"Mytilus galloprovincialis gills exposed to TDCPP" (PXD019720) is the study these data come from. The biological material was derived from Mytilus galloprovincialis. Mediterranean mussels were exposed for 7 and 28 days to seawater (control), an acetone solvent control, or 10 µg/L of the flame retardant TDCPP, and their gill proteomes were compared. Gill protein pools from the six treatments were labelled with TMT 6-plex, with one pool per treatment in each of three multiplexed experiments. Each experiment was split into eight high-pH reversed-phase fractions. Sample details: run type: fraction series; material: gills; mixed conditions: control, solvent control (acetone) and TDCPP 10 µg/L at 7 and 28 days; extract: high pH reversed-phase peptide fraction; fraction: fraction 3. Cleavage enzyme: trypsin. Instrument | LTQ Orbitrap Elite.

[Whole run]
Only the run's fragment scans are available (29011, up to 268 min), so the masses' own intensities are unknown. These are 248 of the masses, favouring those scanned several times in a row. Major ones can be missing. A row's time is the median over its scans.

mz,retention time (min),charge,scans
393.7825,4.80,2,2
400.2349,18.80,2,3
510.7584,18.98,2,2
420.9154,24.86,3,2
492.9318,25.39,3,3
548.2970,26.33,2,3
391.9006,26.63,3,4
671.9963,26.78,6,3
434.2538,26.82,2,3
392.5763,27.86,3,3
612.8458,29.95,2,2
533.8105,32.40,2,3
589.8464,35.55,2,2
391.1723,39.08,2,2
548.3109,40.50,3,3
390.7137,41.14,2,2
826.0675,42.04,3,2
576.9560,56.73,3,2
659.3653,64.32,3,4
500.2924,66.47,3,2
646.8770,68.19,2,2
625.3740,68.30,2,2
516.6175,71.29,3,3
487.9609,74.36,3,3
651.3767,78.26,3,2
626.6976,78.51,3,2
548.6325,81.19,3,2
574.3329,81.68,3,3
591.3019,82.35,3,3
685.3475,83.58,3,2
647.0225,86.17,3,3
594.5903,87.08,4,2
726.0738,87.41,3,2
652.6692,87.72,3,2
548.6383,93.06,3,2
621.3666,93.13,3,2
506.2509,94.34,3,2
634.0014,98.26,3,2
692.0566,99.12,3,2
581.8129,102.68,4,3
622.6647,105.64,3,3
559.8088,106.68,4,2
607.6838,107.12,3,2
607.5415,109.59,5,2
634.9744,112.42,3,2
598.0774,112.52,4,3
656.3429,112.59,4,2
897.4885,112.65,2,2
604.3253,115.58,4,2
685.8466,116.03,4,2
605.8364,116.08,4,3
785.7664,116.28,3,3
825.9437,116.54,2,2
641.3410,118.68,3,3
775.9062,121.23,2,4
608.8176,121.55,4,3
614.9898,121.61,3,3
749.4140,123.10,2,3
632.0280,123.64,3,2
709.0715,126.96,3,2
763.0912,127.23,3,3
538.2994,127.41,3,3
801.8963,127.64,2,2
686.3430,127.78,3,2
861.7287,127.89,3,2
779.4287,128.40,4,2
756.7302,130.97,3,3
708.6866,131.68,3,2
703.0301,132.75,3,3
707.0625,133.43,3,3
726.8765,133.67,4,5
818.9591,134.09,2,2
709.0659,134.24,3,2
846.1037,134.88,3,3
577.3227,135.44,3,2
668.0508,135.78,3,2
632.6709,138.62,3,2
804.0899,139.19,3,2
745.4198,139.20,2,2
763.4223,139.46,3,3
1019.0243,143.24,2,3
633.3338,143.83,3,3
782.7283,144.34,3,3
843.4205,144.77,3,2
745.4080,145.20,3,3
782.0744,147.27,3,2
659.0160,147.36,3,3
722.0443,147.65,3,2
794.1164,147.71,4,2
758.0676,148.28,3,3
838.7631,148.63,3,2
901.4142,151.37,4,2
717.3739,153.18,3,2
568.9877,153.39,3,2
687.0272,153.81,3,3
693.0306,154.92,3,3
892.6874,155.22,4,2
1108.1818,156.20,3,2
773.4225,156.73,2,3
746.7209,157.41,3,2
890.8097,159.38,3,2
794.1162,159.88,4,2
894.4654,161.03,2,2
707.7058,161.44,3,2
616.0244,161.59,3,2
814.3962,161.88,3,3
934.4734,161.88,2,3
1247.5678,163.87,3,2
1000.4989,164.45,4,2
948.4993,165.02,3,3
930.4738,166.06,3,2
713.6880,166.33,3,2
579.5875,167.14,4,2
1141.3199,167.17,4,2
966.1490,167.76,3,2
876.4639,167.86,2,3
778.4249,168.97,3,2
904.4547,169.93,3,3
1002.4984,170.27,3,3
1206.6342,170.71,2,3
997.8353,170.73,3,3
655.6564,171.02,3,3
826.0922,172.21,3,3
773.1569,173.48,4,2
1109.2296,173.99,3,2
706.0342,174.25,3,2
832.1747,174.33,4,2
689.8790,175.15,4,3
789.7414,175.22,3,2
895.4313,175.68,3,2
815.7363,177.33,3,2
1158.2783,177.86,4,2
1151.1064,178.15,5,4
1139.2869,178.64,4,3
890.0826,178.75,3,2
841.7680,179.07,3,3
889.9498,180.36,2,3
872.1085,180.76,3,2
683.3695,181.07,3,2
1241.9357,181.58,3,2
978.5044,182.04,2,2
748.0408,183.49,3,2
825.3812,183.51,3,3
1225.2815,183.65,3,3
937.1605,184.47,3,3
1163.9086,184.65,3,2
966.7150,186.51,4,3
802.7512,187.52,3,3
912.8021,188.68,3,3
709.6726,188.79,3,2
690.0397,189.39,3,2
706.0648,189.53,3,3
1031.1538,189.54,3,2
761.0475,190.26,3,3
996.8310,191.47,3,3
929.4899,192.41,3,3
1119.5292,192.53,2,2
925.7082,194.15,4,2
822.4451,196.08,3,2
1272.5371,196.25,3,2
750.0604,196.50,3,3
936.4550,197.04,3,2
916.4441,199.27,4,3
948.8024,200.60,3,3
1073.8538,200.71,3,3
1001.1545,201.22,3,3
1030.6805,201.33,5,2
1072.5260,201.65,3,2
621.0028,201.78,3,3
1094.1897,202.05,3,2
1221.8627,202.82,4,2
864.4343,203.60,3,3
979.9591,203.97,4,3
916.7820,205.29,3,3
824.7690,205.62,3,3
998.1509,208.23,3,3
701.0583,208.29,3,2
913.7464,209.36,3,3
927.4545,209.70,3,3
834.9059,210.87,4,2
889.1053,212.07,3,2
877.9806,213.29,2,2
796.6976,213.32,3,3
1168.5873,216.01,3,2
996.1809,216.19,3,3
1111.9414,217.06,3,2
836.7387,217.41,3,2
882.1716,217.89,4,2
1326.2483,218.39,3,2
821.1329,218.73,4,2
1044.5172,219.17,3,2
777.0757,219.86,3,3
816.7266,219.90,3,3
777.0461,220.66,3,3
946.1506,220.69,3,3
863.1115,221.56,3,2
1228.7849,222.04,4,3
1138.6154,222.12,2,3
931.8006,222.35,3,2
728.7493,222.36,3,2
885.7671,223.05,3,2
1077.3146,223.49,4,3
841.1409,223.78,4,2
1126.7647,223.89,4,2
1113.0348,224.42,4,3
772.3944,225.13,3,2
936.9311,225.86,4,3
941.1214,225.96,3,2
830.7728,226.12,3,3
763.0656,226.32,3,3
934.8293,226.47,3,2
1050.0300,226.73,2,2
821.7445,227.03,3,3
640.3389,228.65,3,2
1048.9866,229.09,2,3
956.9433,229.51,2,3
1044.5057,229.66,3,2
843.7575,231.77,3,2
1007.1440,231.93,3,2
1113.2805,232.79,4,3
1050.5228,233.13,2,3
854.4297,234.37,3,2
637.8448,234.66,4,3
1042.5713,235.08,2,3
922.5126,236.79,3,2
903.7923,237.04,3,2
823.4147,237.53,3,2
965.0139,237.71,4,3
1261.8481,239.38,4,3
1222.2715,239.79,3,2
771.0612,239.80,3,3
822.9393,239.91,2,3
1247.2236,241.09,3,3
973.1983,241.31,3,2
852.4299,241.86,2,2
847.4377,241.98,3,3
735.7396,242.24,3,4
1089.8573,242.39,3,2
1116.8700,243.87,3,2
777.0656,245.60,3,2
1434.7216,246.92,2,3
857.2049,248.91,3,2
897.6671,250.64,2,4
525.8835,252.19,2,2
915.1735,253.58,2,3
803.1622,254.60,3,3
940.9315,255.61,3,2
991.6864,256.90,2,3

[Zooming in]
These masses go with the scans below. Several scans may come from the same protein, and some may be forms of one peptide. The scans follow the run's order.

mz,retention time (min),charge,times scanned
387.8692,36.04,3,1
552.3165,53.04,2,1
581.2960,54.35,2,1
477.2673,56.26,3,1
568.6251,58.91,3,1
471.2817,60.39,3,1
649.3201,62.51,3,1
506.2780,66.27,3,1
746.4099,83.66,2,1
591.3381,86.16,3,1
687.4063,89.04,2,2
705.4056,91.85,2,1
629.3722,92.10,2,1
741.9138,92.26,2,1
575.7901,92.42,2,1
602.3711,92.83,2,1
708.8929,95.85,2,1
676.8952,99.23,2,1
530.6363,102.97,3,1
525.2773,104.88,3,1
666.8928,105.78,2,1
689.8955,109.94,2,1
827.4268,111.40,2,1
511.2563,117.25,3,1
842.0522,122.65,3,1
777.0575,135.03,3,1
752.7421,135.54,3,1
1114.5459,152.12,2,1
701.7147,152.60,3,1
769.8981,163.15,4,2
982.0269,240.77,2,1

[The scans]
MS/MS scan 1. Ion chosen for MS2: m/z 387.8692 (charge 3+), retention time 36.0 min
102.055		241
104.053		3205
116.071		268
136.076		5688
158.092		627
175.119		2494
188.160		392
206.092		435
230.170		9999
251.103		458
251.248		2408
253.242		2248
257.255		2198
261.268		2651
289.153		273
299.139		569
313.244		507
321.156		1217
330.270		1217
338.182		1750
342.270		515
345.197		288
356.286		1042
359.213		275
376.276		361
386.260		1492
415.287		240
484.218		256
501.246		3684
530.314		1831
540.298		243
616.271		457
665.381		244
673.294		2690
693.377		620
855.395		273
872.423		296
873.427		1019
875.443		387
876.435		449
Interpreted peaks:
- y1, 175.12
- y2, 338.18
- y3, 501.25
- y4, 616.27
- y5, 673.29
- y1-NH3, 158.09
- y2-NH3, 321.16
- y3-NH3, 484.22
- int(K[TMT6plex]GD), 530.31
- int(K[TMT6plex]GDY), 693.38
- imm. M, 104.05
- imm. Y, 136.08
- cleaved tag, 230.17
Putative peptide: MK[TMT6plex]GDYYR (99%)

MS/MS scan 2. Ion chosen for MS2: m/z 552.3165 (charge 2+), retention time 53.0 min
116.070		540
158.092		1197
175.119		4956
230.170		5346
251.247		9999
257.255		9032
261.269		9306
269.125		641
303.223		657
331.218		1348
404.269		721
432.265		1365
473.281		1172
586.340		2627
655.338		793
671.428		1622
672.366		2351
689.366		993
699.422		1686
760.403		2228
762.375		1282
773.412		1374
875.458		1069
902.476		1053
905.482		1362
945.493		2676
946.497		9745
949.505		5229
Interpreted peaks:
- y1, 175.12
- y6, 672.37
- y7, 773.41
- b1, 331.22
- b2, 432.27
- b4, 586.34
- b5, 699.42
- y1-NH3, 158.09
- y6-NH3, 655.34
- a1, 303.22
- a2, 404.27
- a5, 671.43
- cleaved tag, 230.17
Putative peptide: [TMT6plex]-TTPGLTER (99%)

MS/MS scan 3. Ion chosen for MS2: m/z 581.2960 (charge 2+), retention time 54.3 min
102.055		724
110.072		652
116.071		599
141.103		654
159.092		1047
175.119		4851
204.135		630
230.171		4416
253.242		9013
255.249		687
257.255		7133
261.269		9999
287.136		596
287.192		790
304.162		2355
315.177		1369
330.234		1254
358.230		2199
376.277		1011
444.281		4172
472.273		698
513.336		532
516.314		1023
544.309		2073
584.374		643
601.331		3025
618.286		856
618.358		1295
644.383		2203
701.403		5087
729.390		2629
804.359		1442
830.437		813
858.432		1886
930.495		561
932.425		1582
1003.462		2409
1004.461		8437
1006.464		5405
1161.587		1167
Interpreted peaks:
- y1, 175.12
- y2, 304.16
- y5, 618.29
- y6, 804.36
- b1, 287.19
- b2, 358.23
- b3, 544.31
- b4, 601.33
- b5, 729.39
- b6, 858.43
- y2-NH3, 287.14
- a2, 330.23
- a3, 516.31
- a6, 830.44
- precursor, 1161.59
- imm. E, 102.06
- imm. W, 159.09
- cleaved tag, 230.17
Putative peptide: [TMT6plex]-GAWGQEER (99%)

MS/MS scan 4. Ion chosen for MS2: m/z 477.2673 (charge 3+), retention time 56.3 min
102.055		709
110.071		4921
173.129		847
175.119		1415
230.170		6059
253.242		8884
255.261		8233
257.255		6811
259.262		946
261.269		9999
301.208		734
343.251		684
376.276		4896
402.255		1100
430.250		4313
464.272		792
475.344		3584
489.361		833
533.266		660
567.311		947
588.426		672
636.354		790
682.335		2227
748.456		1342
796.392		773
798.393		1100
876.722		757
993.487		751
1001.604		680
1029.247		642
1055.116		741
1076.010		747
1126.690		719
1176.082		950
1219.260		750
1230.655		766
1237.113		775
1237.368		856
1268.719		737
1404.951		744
Interpreted peaks:
- y1, 376.28
- y2, 475.34
- y3, 588.43
- y4, 748.46
- b1, 301.21
- b2, 430.25
- b3, 567.31
- b4, 682.34
- a2, 402.26
- imm. E, 102.06
- imm. H, 110.07
- cleaved tag, 230.17
Putative peptide: [TMT6plex]-AEHDC[Carbamidomethyl]LVK[TMT6plex] (99%)

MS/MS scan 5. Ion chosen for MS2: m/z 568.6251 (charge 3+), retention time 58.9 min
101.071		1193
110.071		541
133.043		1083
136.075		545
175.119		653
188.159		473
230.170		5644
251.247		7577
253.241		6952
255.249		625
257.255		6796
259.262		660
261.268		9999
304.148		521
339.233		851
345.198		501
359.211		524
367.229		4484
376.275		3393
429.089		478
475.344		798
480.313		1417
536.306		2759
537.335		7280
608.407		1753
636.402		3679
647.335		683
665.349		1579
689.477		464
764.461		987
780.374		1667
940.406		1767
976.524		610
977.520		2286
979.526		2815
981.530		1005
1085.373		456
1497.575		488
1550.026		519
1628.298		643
Interpreted peaks:
- y1, 376.28
- y2, 536.31
- y3, 665.35
- y4, 780.37
- y5, 940.41
- b1, 367.23
- b2, 480.31
- b3, 537.34
- b4, 636.40
- b5, 764.46
- y3-H2O, 647.34
- a1, 339.23
- a4, 608.41
- imm. Q, 101.07
- imm. H, 110.07
- imm. C(cam), 133.04
- cleaved tag, 230.17
Putative peptide: [TMT6plex]-HLGVQC[Carbamidomethyl]DEC[Carbamidomethyl]K[TMT6plex] (99%)

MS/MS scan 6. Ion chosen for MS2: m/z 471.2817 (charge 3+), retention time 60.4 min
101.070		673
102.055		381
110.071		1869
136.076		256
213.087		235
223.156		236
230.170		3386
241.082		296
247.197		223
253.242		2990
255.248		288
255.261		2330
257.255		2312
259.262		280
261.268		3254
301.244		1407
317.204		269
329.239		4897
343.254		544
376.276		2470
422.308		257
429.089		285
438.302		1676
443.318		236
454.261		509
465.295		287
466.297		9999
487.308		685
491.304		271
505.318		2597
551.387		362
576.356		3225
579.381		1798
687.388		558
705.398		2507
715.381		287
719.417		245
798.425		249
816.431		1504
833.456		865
Interpreted peaks:
- y1, 376.28
- y2, 505.32
- y3, 576.36
- y4, 705.40
- y5, 833.46
- b1, 329.24
- b2, 466.30
- b3, 579.38
- b6++, 454.26
- y2-H2O, 487.31
- y4-H2O, 687.39
- y5-NH3, 816.43
- a1, 301.24
- a2, 438.30
- a3, 551.39
- imm. Q, 101.07
- imm. E, 102.06
- imm. H, 110.07
- cleaved tag, 230.17
Putative peptide: [TMT6plex]-VHIQEAEK[TMT6plex] (99%)

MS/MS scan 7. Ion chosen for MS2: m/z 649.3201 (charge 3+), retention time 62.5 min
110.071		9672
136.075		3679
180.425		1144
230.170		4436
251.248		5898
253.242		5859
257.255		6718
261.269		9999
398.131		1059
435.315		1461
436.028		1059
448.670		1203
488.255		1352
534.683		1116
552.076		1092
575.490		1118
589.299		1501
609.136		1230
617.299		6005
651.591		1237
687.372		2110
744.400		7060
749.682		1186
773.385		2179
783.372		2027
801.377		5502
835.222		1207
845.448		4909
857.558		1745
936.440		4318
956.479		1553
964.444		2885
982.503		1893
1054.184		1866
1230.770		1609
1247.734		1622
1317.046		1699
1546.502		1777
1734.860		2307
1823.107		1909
Interpreted peaks:
- y7, 687.37
- y8, 744.40
- y9, 845.45
- y10, 982.50
- b2, 488.26
- b3, 617.30
- b5, 801.38
- b6, 964.44
- b5-H2O, 783.37
- a3, 589.30
- a5, 773.39
- imm. H, 110.07
- imm. Y, 136.08
- cleaved tag, 230.17
Putative peptide: [TMT6plex]-EEEPSYHTGPIGASSR (90%)

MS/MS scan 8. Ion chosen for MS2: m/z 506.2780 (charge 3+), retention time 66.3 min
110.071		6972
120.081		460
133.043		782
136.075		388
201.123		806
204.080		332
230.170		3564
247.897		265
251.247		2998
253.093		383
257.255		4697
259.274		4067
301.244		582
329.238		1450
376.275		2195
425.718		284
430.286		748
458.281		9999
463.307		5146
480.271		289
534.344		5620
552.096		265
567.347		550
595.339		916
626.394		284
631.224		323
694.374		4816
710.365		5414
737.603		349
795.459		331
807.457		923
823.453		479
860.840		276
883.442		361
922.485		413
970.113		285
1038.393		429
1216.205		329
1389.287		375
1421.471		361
Interpreted peaks:
- y1, 376.28
- y2, 463.31
- y3, 534.34
- y4, 694.37
- y5, 807.46
- y6, 922.49
- b1, 329.24
- b2, 458.28
- b3, 595.34
- b4, 710.37
- b5, 823.45
- a1, 301.24
- a2, 430.29
- a3, 567.35
- a5, 795.46
- int(HD), 253.09
- imm. H, 110.07
- imm. C(cam), 133.04
- cleaved tag, 230.17
Putative peptide: [TMT6plex]-VEHDLC[Carbamidomethyl]ASK[TMT6plex] (99%)

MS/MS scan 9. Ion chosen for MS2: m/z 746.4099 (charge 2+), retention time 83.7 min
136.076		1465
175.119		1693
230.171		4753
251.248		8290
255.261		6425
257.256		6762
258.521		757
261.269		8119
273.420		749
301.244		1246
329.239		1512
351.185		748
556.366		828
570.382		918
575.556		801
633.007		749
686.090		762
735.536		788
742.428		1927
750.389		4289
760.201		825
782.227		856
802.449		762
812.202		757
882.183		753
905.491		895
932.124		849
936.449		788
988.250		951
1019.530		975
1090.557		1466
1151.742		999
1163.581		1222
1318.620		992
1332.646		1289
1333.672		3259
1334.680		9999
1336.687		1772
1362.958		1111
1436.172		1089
Interpreted peaks:
- y1, 175.12
- y6, 750.39
- y8, 936.45
- y10, 1163.58
- b1, 329.24
- b3, 556.37
- b5, 742.43
- b6, 905.49
- b7, 1019.53
- a1, 301.24
- imm. Y, 136.08
- cleaved tag, 230.17
Putative peptide: [TMT6plex]-VVQADYNAVQR (99%)

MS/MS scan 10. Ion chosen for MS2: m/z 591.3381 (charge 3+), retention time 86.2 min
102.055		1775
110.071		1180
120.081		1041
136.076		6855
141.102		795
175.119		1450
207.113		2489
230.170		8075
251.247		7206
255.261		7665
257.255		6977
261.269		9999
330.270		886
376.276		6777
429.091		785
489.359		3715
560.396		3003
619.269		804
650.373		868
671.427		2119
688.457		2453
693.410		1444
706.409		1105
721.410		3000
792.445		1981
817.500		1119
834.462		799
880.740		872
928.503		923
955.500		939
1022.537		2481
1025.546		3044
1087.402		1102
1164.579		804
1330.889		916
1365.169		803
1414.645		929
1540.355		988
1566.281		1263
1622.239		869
Interpreted peaks:
- y1, 376.28
- y2, 489.36
- y3, 560.40
- y4, 688.46
- y5, 817.50
- b4, 721.41
- b5, 792.45
- b6, 955.50
- y4-NH3, 671.43
- a2, 207.11
- a4, 693.41
- int(YK[TMT6plex]E), 650.37
- imm. E, 102.06
- imm. Y, 136.08
- cleaved tag, 230.17
Putative peptide: AYK[TMT6plex]EAYEQALK[TMT6plex] (99%)

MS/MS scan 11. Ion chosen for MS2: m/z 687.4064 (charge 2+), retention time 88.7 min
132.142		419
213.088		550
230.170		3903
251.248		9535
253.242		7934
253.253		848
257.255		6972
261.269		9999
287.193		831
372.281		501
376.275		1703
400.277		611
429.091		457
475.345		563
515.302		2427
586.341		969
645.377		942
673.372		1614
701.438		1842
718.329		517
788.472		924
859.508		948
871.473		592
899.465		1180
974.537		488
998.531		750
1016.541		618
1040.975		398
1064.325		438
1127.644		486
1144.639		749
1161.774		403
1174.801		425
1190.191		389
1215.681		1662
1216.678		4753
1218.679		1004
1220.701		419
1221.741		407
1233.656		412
Interpreted peaks:
- y1, 376.28
- y2, 475.35
- y4, 701.44
- y5, 788.47
- y6, 859.51
- y7, 974.54
- b1, 287.19
- b2, 400.28
- b3, 515.30
- b4, 586.34
- b5, 673.37
- b7, 899.47
- b8, 998.53
- a2, 372.28
- a5, 645.38
- a7, 871.47
- cleaved tag, 230.17
Putative peptide: [TMT6plex]-GLDASPEVK[TMT6plex] (99%)

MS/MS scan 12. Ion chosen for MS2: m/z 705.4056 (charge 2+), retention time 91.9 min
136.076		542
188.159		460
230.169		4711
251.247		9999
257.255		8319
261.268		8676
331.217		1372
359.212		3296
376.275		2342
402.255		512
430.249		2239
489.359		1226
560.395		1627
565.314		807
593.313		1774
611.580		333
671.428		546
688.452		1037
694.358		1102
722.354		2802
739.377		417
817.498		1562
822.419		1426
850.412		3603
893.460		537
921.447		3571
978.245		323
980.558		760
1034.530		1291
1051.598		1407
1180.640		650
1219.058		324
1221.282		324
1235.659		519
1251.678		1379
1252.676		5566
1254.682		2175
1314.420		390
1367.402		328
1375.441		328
Against scan 10, the neutral mass is about 362.20 Da lighter. The peaks in common include scan 10's y1, y2, y3, y4 and y5. Shifted by that mass: scan 10's b4 to 359.21 (b1 here), b5 to 430.25 (b2 here), b6 to 593.31 (b3 here).
Interpreted peaks:
- y1, 376.28
- y2, 489.36
- y3, 560.40
- y4, 688.45
- y5, 817.50
- y6, 980.56
- y7, 1051.60
- b1, 359.21
- b2, 430.25
- b3, 593.31
- b4, 722.35
- b5, 850.41
- b6, 921.45
- b7, 1034.53
- y4-NH3, 671.43
- a1, 331.22
- a2, 402.26
- a3, 565.31
- a4, 694.36
- a5, 822.42
- a6, 893.46
- imm. Y, 136.08
- cleaved tag, 230.17
Putative peptide: [TMT6plex]-EAYEQALK[TMT6plex] (99%)

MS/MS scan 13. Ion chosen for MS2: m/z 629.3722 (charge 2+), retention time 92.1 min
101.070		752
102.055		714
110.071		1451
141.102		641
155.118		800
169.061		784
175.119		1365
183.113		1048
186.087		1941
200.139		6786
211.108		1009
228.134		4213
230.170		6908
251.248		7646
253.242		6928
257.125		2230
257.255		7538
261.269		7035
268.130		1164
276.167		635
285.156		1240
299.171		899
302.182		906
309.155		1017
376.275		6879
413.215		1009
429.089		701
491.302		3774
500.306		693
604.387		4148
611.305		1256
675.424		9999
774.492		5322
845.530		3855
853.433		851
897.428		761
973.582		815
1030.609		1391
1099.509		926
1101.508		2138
Interpreted peaks:
- y1, 376.28
- y2, 491.30
- y3, 604.39
- y4, 675.42
- y5, 774.49
- y6, 845.53
- y7, 973.58
- y8, 1030.61
- b2, 228.13
- b3, 285.16
- b4, 413.22
- b2-NH3, 211.11
- b3-NH3, 268.13
- a2, 200.14
- int(GQ), 186.09
- int(GQA), 257.13
- int(LGQ), 299.17
- imm. Q, 101.07
- cleaved tag, 230.17
Putative peptide: NLGQAVALDK[TMT6plex] (99%)

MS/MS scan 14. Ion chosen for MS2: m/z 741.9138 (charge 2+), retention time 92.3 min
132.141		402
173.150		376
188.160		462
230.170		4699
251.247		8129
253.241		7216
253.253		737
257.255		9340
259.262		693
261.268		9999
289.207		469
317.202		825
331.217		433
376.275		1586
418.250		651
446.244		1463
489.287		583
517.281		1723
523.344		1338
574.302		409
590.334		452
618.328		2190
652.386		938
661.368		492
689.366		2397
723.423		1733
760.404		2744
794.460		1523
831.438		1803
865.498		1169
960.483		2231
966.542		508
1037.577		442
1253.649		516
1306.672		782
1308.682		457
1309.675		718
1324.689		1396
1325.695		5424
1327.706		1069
Interpreted peaks:
- y1, 376.28
- y2, 523.34
- y3, 652.39
- y4, 723.42
- y5, 794.46
- y6, 865.50
- y7, 966.54
- y8, 1037.58
- b1, 317.20
- b2, 446.24
- b3, 517.28
- b4, 618.33
- b5, 689.37
- b6, 760.40
- b7, 831.44
- b8, 960.48
- a1, 289.21
- a2, 418.25
- a3, 489.29
- a4, 590.33
- a5, 661.37
- cleaved tag, 230.17
Putative peptide: [TMT6plex]-SEATAAAEFK[TMT6plex] (99%)

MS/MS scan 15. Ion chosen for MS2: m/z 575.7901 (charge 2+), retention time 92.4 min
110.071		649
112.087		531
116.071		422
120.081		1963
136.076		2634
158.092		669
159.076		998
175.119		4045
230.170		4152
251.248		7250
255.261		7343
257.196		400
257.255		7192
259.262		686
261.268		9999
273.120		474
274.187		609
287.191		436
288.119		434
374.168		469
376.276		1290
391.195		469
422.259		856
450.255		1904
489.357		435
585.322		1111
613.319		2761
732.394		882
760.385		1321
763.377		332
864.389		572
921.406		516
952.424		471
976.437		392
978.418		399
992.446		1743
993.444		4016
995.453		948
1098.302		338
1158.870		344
Interpreted peaks:
- y1, 175.12
- y3, 391.20
- y6, 864.39
- b1, 287.19
- b2, 450.26
- b3, 613.32
- b4, 760.39
- y1-NH3, 158.09
- y2-NH3, 273.12
- y3-NH3, 374.17
- a2, 422.26
- a3, 585.32
- a4, 732.39
- imm. R-NH3, 112.09
- imm. F, 120.08
- imm. Y, 136.08
- cleaved tag, 230.17
Putative peptide: [TMT6plex]-GYYFTDR (95%)

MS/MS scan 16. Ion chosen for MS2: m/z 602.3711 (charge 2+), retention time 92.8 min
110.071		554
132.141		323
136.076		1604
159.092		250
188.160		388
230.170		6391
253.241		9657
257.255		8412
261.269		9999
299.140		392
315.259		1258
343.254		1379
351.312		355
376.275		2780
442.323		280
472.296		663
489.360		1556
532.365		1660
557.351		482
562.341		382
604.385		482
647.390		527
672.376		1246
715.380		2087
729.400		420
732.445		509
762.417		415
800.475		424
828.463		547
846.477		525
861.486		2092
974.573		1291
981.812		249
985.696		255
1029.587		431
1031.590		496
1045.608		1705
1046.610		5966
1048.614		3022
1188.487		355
Interpreted peaks:
- y1, 376.28
- y3, 532.37
- y4, 647.39
- y5, 762.42
- y6, 861.49
- b1, 343.25
- b2, 442.32
- b3, 557.35
- b4, 672.38
- b5, 729.40
- b6, 828.46
- a1, 315.26
- a6, 800.48
- cleaved tag, 230.17
Putative peptide: [TMT6plex]-LVDDGVK[TMT6plex] (90%)

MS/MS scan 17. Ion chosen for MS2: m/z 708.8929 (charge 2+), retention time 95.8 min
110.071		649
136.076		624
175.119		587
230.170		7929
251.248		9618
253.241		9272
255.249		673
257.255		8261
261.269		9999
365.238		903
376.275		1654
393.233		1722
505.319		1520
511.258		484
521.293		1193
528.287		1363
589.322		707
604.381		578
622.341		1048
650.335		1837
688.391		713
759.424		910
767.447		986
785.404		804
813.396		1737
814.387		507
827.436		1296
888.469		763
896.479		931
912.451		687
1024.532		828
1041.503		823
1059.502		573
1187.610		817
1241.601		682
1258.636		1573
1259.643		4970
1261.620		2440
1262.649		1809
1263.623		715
Interpreted peaks:
- y1, 376.28
- y2, 505.32
- y3, 604.38
- y4, 767.45
- y5, 896.48
- y6, 1024.53
- b1, 393.23
- b2, 521.29
- b3, 650.34
- b4, 813.40
- b5, 912.45
- b6, 1041.50
- a1, 365.24
- a3, 622.34
- a4, 785.40
- imm. Y, 136.08
- cleaved tag, 230.17
Putative peptide: [TMT6plex]-YQEYVEK[TMT6plex] (99%)

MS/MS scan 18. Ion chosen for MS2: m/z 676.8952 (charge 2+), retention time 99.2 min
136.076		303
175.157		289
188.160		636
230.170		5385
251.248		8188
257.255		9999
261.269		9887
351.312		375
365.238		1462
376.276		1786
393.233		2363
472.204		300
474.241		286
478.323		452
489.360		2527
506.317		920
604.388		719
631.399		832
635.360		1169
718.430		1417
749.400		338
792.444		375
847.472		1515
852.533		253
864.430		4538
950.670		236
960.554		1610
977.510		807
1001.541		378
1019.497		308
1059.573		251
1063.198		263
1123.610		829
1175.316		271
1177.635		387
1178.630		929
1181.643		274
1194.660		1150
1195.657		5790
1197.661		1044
Interpreted peaks:
- y1, 376.28
- y2, 489.36
- y3, 604.39
- y4, 718.43
- y5, 847.47
- y6, 960.55
- b1, 393.23
- b2, 506.32
- b3, 635.36
- b4, 749.40
- b5, 864.43
- b6, 977.51
- a1, 365.24
- a2, 478.32
- int(IEND), 472.20
- imm. Y, 136.08
- cleaved tag, 230.17
Putative peptide: [TMT6plex]-YIENDIK[TMT6plex] (99%)

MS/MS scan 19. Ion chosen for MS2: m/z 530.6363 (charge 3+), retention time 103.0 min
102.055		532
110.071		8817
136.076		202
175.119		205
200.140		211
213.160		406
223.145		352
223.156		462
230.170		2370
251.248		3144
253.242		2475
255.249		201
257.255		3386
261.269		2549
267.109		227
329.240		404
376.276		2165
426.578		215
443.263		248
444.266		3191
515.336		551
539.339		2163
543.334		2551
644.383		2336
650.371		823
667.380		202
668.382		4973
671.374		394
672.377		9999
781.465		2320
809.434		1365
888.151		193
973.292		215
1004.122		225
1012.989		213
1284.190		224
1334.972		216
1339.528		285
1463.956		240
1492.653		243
Interpreted peaks:
- y1, 376.28
- y2, 539.34
- y3, 668.38
- y4, 781.47
- b1, 329.24
- b2, 444.27
- b3, 543.33
- b4, 672.38
- b5, 809.43
- y3-H2O, 650.37
- a3, 515.34
- a4, 644.38
- int(EH), 267.11
- imm. E, 102.06
- imm. H, 110.07
- imm. Y, 136.08
- cleaved tag, 230.17
Putative peptide: [TMT6plex]-VDVEHIEYK[TMT6plex] (99%)

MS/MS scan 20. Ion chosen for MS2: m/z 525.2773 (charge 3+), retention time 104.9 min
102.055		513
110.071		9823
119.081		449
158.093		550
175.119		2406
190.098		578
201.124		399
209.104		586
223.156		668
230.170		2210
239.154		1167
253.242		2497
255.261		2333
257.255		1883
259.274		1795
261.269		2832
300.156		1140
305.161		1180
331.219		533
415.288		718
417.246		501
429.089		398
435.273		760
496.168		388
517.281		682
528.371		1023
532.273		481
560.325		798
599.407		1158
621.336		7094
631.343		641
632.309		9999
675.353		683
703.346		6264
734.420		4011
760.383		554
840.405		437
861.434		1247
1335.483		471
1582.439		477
Interpreted peaks:
- y1, 175.12
- y3, 435.27
- y5, 621.34
- y6, 734.42
- b1, 331.22
- b3, 517.28
- b4, 632.31
- b5, 703.35
- b6, 840.41
- y1-NH3, 158.09
- y2-NH3, 305.16
- a5, 675.35
- int(AH), 209.10
- int(IGE), 300.16
- imm. E, 102.06
- imm. H, 110.07
- cleaved tag, 230.17
Putative peptide: [TMT6plex]-TADDAHIGEIFR (99%)

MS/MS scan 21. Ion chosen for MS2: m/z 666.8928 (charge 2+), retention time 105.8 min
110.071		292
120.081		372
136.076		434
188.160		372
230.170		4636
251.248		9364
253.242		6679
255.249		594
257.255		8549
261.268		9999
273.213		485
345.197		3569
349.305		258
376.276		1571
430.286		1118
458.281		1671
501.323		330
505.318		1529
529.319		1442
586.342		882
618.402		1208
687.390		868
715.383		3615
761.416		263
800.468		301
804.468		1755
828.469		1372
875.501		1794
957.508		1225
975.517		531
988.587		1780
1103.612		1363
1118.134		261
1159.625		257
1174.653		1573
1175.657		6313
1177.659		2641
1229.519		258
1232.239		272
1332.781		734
Interpreted peaks:
- y1, 376.28
- y2, 505.32
- y3, 618.40
- y5, 804.47
- y6, 875.50
- y7, 988.59
- b1, 345.20
- b2, 458.28
- b3, 529.32
- b4, 586.34
- b5, 715.38
- b6, 828.47
- b7, 957.51
- a2, 430.29
- a3, 501.32
- a5, 687.39
- a6, 800.47
- precursor, 1332.78
- cleaved tag, 230.17
Putative peptide: [TMT6plex]-DLAGEIEK[TMT6plex] (99%)

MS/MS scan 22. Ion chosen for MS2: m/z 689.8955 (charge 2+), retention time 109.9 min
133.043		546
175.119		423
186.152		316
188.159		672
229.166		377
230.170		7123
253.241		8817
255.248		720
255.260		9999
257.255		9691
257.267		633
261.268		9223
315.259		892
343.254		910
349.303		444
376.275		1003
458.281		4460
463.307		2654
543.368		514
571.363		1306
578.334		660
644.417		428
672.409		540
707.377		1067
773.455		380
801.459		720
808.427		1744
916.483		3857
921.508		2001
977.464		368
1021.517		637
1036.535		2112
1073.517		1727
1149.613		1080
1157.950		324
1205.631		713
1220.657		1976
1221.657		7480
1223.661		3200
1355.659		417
Interpreted peaks:
- y1, 376.28
- y2, 463.31
- y3, 578.33
- y4, 707.38
- y5, 808.43
- y6, 921.51
- y7, 1036.54
- b1, 343.25
- b2, 458.28
- b3, 571.36
- b4, 672.41
- b5, 801.46
- b6, 916.48
- a1, 315.26
- a3, 543.37
- a4, 644.42
- a5, 773.46
- cleaved tag, 230.17
Putative peptide: [TMT6plex]-LDLTEDSK[TMT6plex] (99%)

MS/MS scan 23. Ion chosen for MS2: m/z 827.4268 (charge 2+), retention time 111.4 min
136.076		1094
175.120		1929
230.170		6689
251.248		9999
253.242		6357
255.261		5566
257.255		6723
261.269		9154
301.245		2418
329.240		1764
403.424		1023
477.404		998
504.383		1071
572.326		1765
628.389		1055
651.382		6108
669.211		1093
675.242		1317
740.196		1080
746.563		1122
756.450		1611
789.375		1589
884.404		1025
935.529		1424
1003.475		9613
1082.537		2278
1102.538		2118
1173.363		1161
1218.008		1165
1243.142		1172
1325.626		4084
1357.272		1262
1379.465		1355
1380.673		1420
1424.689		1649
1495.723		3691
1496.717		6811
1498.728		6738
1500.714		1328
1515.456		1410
Interpreted peaks:
- y1, 175.12
- y5, 651.38
- y9, 1082.54
- y12, 1325.63
- b1, 329.24
- b4, 572.33
- b6, 789.38
- b8, 1003.48
- b9, 1102.54
- a1, 301.25
- imm. Y, 136.08
- cleaved tag, 230.17
Putative peptide: [TMT6plex]-VGGEGC[Carbamidomethyl]VDVIYTR (99%)

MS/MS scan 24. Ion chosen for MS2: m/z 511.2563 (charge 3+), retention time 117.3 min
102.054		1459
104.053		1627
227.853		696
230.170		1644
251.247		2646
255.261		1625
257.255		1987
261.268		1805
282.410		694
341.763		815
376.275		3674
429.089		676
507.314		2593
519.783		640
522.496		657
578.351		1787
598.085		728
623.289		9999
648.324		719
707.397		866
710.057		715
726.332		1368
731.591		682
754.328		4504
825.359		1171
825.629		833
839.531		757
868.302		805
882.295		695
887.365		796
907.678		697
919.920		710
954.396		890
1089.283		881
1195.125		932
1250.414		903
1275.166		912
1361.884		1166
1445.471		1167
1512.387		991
Interpreted peaks:
- y1, 376.28
- y2, 507.31
- y3, 578.35
- y4, 707.40
- b3, 623.29
- b4, 754.33
- b5, 825.36
- b6, 954.40
- a4, 726.33
- imm. E, 102.05
- imm. M, 104.05
- cleaved tag, 230.17
Putative peptide: [TMT6plex]-YDDMAEAMK[TMT6plex] (99%)

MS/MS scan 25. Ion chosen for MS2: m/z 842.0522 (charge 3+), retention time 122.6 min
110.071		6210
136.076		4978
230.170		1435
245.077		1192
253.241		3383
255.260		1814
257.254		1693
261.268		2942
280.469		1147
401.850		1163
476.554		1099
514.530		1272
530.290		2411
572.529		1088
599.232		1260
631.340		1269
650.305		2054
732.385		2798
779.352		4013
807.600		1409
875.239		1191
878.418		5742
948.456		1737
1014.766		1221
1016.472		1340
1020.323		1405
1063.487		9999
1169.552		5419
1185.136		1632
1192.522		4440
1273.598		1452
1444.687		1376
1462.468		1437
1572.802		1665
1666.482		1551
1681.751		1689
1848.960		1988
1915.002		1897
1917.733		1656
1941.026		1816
Interpreted peaks:
- y5, 650.31
- y6, 779.35
- y7, 878.42
- y10, 1169.55
- b2, 530.29
- b3, 631.34
- b4, 732.39
- b6, 948.46
- b7, 1063.49
- b8, 1192.52
- int(ED), 245.08
- imm. H, 110.07
- imm. Y, 136.08
- cleaved tag, 230.17
Putative peptide: [TMT6plex]-NWTTSEDEYPGHVEAFC[Carbamidomethyl]PR (99%)

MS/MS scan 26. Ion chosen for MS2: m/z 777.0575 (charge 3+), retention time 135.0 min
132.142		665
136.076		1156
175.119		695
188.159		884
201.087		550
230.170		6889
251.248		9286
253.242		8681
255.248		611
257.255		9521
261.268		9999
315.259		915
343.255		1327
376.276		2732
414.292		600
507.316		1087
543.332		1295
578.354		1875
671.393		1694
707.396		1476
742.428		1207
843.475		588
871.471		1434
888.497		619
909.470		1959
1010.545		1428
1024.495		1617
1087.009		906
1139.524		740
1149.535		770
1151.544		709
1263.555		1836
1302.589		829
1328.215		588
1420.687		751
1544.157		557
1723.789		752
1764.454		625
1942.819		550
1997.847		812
Against scan 24, the neutral mass is about 797.40 Da heavier. The peaks in common include scan 24's y1, y2, y3 and y4. Moved by the same mass: scan 24's b3 to 1420.69 (b10 here).
Interpreted peaks:
- y1, 376.28
- y2, 507.32
- y3, 578.35
- y4, 707.40
- y6, 909.47
- y7, 1024.50
- y8, 1139.52
- y9, 1302.59
- b1, 343.26
- b2, 414.29
- b3, 543.33
- b4, 671.39
- b5, 742.43
- b6, 871.47
- b10, 1420.69
- b7-NH3, 1010.55
- a1, 315.26
- a6, 843.48
- imm. Y, 136.08
- cleaved tag, 230.17
Putative peptide: [TMT6plex]-LAEQAERYDDMAEAMK[TMT6plex] (99%)

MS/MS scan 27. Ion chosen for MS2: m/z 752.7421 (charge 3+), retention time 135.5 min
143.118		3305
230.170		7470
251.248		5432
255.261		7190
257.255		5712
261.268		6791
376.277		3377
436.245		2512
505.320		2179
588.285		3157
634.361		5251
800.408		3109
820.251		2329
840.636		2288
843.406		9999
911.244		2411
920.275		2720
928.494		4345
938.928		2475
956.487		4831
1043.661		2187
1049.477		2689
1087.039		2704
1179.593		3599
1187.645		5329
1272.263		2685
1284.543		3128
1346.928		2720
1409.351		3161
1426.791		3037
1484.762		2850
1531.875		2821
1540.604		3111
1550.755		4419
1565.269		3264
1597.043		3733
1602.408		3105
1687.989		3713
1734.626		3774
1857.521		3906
Interpreted peaks:
- y1, 376.28
- y2, 505.32
- y3, 634.36
- y8, 1187.65
- b4, 588.29
- b7, 843.41
- b8, 956.49
- a8, 928.49
- cleaved tag, 230.17
Putative peptide: [TMT6plex]-DGEGPTGLIPSQQLEEK[TMT6plex] (90%)

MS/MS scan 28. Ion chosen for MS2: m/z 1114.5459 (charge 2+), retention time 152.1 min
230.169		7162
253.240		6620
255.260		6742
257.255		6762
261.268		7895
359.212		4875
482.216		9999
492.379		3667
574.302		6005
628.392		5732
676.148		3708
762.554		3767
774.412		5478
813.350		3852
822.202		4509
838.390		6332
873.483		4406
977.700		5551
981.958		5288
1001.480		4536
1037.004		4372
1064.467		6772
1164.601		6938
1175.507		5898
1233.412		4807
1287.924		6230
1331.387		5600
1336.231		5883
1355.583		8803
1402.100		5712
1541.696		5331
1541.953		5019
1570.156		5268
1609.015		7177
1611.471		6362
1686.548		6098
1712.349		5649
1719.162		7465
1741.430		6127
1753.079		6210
Interpreted peaks:
- y3, 482.22
- y6, 838.39
- y8, 1064.47
- y10, 1355.58
- y12, 1541.70
- b1, 359.21
- b3, 574.30
- b5, 774.41
- b6, 873.48
- b8, 1164.60
- y9-NH3, 1175.51
- cleaved tag, 230.17
Putative peptide: [TMT6plex]-ESQLSVYQPELQDFC[Carbamidomethyl]R (99%)

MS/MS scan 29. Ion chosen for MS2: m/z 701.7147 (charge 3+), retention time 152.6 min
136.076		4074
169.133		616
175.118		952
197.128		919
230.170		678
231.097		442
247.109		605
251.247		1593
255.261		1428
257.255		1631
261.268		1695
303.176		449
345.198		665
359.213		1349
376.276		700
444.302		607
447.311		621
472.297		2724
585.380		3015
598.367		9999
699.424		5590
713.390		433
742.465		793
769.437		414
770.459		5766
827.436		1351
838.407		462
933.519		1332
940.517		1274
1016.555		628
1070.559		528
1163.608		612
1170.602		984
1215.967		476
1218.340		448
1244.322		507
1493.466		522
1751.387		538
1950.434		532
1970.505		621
Interpreted peaks:
- y1, 175.12
- y2, 303.18
- y5, 598.37
- y6, 713.39
- y7, 827.44
- y8, 940.52
- y10, 1170.60
- b1, 359.21
- b2, 472.30
- b3, 585.38
- b4, 699.42
- b5, 770.46
- b6, 933.52
- b8, 1163.61
- b7-H2O, 1016.56
- a2, 444.30
- a5, 742.47
- int(PV-CO), 169.13
- int(PV), 197.13
- int(TE), 231.10
- imm. Y, 136.08
- cleaved tag, 230.17
Putative peptide: [TMT6plex]-EIINAYTELNDPVVQR (99%)

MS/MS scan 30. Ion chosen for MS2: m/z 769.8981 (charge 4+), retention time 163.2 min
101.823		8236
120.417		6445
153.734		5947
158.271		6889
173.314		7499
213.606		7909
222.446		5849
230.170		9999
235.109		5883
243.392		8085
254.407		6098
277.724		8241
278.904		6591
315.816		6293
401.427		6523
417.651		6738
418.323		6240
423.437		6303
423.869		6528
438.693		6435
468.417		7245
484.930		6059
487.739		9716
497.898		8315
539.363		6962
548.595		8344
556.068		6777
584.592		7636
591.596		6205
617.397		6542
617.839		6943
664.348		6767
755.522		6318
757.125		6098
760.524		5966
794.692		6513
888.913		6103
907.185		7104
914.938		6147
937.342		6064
Interpreted peaks: nothing assigned
Putative peptide: unassigned

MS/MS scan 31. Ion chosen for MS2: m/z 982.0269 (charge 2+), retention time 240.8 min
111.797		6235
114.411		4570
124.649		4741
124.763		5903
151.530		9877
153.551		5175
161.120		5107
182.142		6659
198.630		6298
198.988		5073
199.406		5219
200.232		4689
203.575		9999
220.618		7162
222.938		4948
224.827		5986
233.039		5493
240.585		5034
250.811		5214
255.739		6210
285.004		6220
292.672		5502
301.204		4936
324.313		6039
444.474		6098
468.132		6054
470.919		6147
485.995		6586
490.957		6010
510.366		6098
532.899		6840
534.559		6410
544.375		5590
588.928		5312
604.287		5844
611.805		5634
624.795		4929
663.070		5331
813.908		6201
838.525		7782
Interpreted peaks: nothing assigned
Putative peptide: no peptide assigned

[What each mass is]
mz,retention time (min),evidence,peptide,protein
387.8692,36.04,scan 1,MK[TMT6plex]GDYYR,14-3-3 protein epsilon (A0A8B6HIS2)
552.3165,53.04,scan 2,[TMT6plex]-TTPGLTER,"Lysyl-tRNA synthetase, class II (A0A8B6DHK3)"
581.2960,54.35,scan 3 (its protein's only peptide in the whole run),[TMT6plex]-GAWGQEER,Galectin (A0A0C5PIW4) (rests on one peptide)
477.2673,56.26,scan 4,[TMT6plex]-AEHDC[Carbamidomethyl]LVK[TMT6plex],Obg-like ATPase 1 (A0A8B6FBK7)
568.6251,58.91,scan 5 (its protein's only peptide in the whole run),[TMT6plex]-HLGVQC[Carbamidomethyl]DEC[Carbamidomethyl]K[TMT6plex],RING-type E3 ubiquitin transferase (A0A8B6ES16) (rests on one peptide)
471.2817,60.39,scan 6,[TMT6plex]-VHIQEAEK[TMT6plex],Afadin (A0A8B6HJJ4)
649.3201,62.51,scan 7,[TMT6plex]-EEEPSYHTGPIGASSR,Epidermal growth factor receptor kinase substrate 8 (A0A8B6GM96)
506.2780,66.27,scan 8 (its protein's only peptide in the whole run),[TMT6plex]-VEHDLC[Carbamidomethyl]ASK[TMT6plex],Uncharacterized protein (A0A8B6E3I9) (rests on one peptide)
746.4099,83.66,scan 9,[TMT6plex]-VVQADYNAVQR,AP-1 complex subunit gamma (A0A8B6BJ79)
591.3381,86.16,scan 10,AYK[TMT6plex]EAYEQALK[TMT6plex],14-3-3 protein epsilon (A0A8B6HIS2)
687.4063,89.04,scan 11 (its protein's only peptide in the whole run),[TMT6plex]-GLDASPEVK[TMT6plex],Ubiquitin fusion degradation protein 1 (A0A8B6GXN4) (rests on one peptide)
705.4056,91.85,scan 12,[TMT6plex]-EAYEQALK[TMT6plex],14-3-3 protein epsilon (A0A8B6HIS2)
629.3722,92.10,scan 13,NLGQAVALDK[TMT6plex],Poly [ADP-ribose] polymerase (A0A8B6CDI4)
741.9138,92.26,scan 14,[TMT6plex]-SEATAAAEFK[TMT6plex],phosphoenolpyruvate carboxykinase (GTP) (A0A8B6CG53)
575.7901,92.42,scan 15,[TMT6plex]-GYYFTDR,MAGUK p55 subfamily member 6 (A0A8B6DCW7)
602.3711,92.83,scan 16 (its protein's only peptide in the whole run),[TMT6plex]-LVDDGVK[TMT6plex],Amidase (A0A8B6FM78) (rests on one peptide)
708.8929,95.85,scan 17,[TMT6plex]-YQEYVEK[TMT6plex],Epidermal growth factor receptor kinase substrate 8 (A0A8B6GM96)
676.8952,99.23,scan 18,[TMT6plex]-YIENDIK[TMT6plex],"Laminin, beta 1 (A0A8B6D042)"
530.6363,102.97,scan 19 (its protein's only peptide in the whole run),[TMT6plex]-VDVEHIEYK[TMT6plex],Death domain-containing protein (A0A3R5Q5S8) (rests on one peptide)
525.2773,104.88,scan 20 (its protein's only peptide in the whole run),[TMT6plex]-TADDAHIGEIFR,Uncharacterized protein (A0A8B6F9Q6) (rests on one peptide)
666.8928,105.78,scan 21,[TMT6plex]-DLAGEIEK[TMT6plex],AP-1 complex subunit gamma (A0A8B6BJ79)
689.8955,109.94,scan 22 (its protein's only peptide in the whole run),[TMT6plex]-LDLTEDSK[TMT6plex],C-type lectin domain-containing protein (A0A8B6DK50) (rests on one peptide)
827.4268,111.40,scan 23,[TMT6plex]-VGGEGC[Carbamidomethyl]VDVIYTR,Poly [ADP-ribose] polymerase (A0A8B6CDI4)
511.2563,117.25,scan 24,[TMT6plex]-YDDMAEAMK[TMT6plex],14-3-3 protein epsilon (A0A8B6HIS2)
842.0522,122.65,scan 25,[TMT6plex]-NWTTSEDEYPGHVEAFC[Carbamidomethyl]PR,Epidermal growth factor receptor kinase substrate 8 (A0A8B6GM96)
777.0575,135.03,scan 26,[TMT6plex]-LAEQAERYDDMAEAMK[TMT6plex],14-3-3 protein epsilon (A0A8B6HIS2)
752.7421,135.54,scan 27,[TMT6plex]-DGEGPTGLIPSQQLEEK[TMT6plex],MAGUK p55 subfamily member 6 (A0A8B6DCW7)
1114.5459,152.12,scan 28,[TMT6plex]-ESQLSVYQPELQDFC[Carbamidomethyl]R,"Laminin, beta 1 (A0A8B6D042)"
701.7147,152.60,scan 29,[TMT6plex]-EIINAYTELNDPVVQR,"Lysyl-tRNA synthetase, class II (A0A8B6DHK3)"
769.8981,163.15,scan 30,no label,-
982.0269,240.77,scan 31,no label,-

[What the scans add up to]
- Scans 1, 10, 12, 24 and 26: 5 peptides of 14-3-3 protein epsilon (MGAL_10B065428, A0A8B6HIS2). These scans cover residues 19-34, 133-139 and 163-173 of its 260 residues.
- Scans 2 and 29: 2 peptides of Lysyl-tRNA synthetase, class II (MGAL_10B014535, A0A8B6DHK3). These scans cover residues 206-213 and 222-237 of its 245 residues.
- Scans 7, 17 and 25: 3 peptides of Epidermal growth factor receptor kinase substrate 8 (MGAL_10B049922, A0A8B6GM96). These scans cover residues 387-405, 469-484 and 524-530 of its 988 residues.
- Scans 9 and 21: 2 peptides of AP-1 complex subunit gamma (MGAL_10B047065, A0A8B6BJ79). These scans cover residues 146-153 and 344-354 of its 829 residues.
- Scans 13 and 23: 2 peptides of Poly [ADP-ribose] polymerase (MGAL_10B083871, A0A8B6CDI4). These scans cover residues 216-228 and 737-746 of its 1012 residues.
- Scans 15 and 27: 2 peptides of MAGUK p55 subfamily member 6 (MGAL_10B005294, A0A8B6DCW7). These scans cover residues 284-300 and 405-411 of its 569 residues.
- Scans 18 and 28: 2 peptides of Laminin, beta 1 (MGAL_10B068290, A0A8B6D042). These scans cover residues 729-744 and 1637-1643 of its 1761 residues.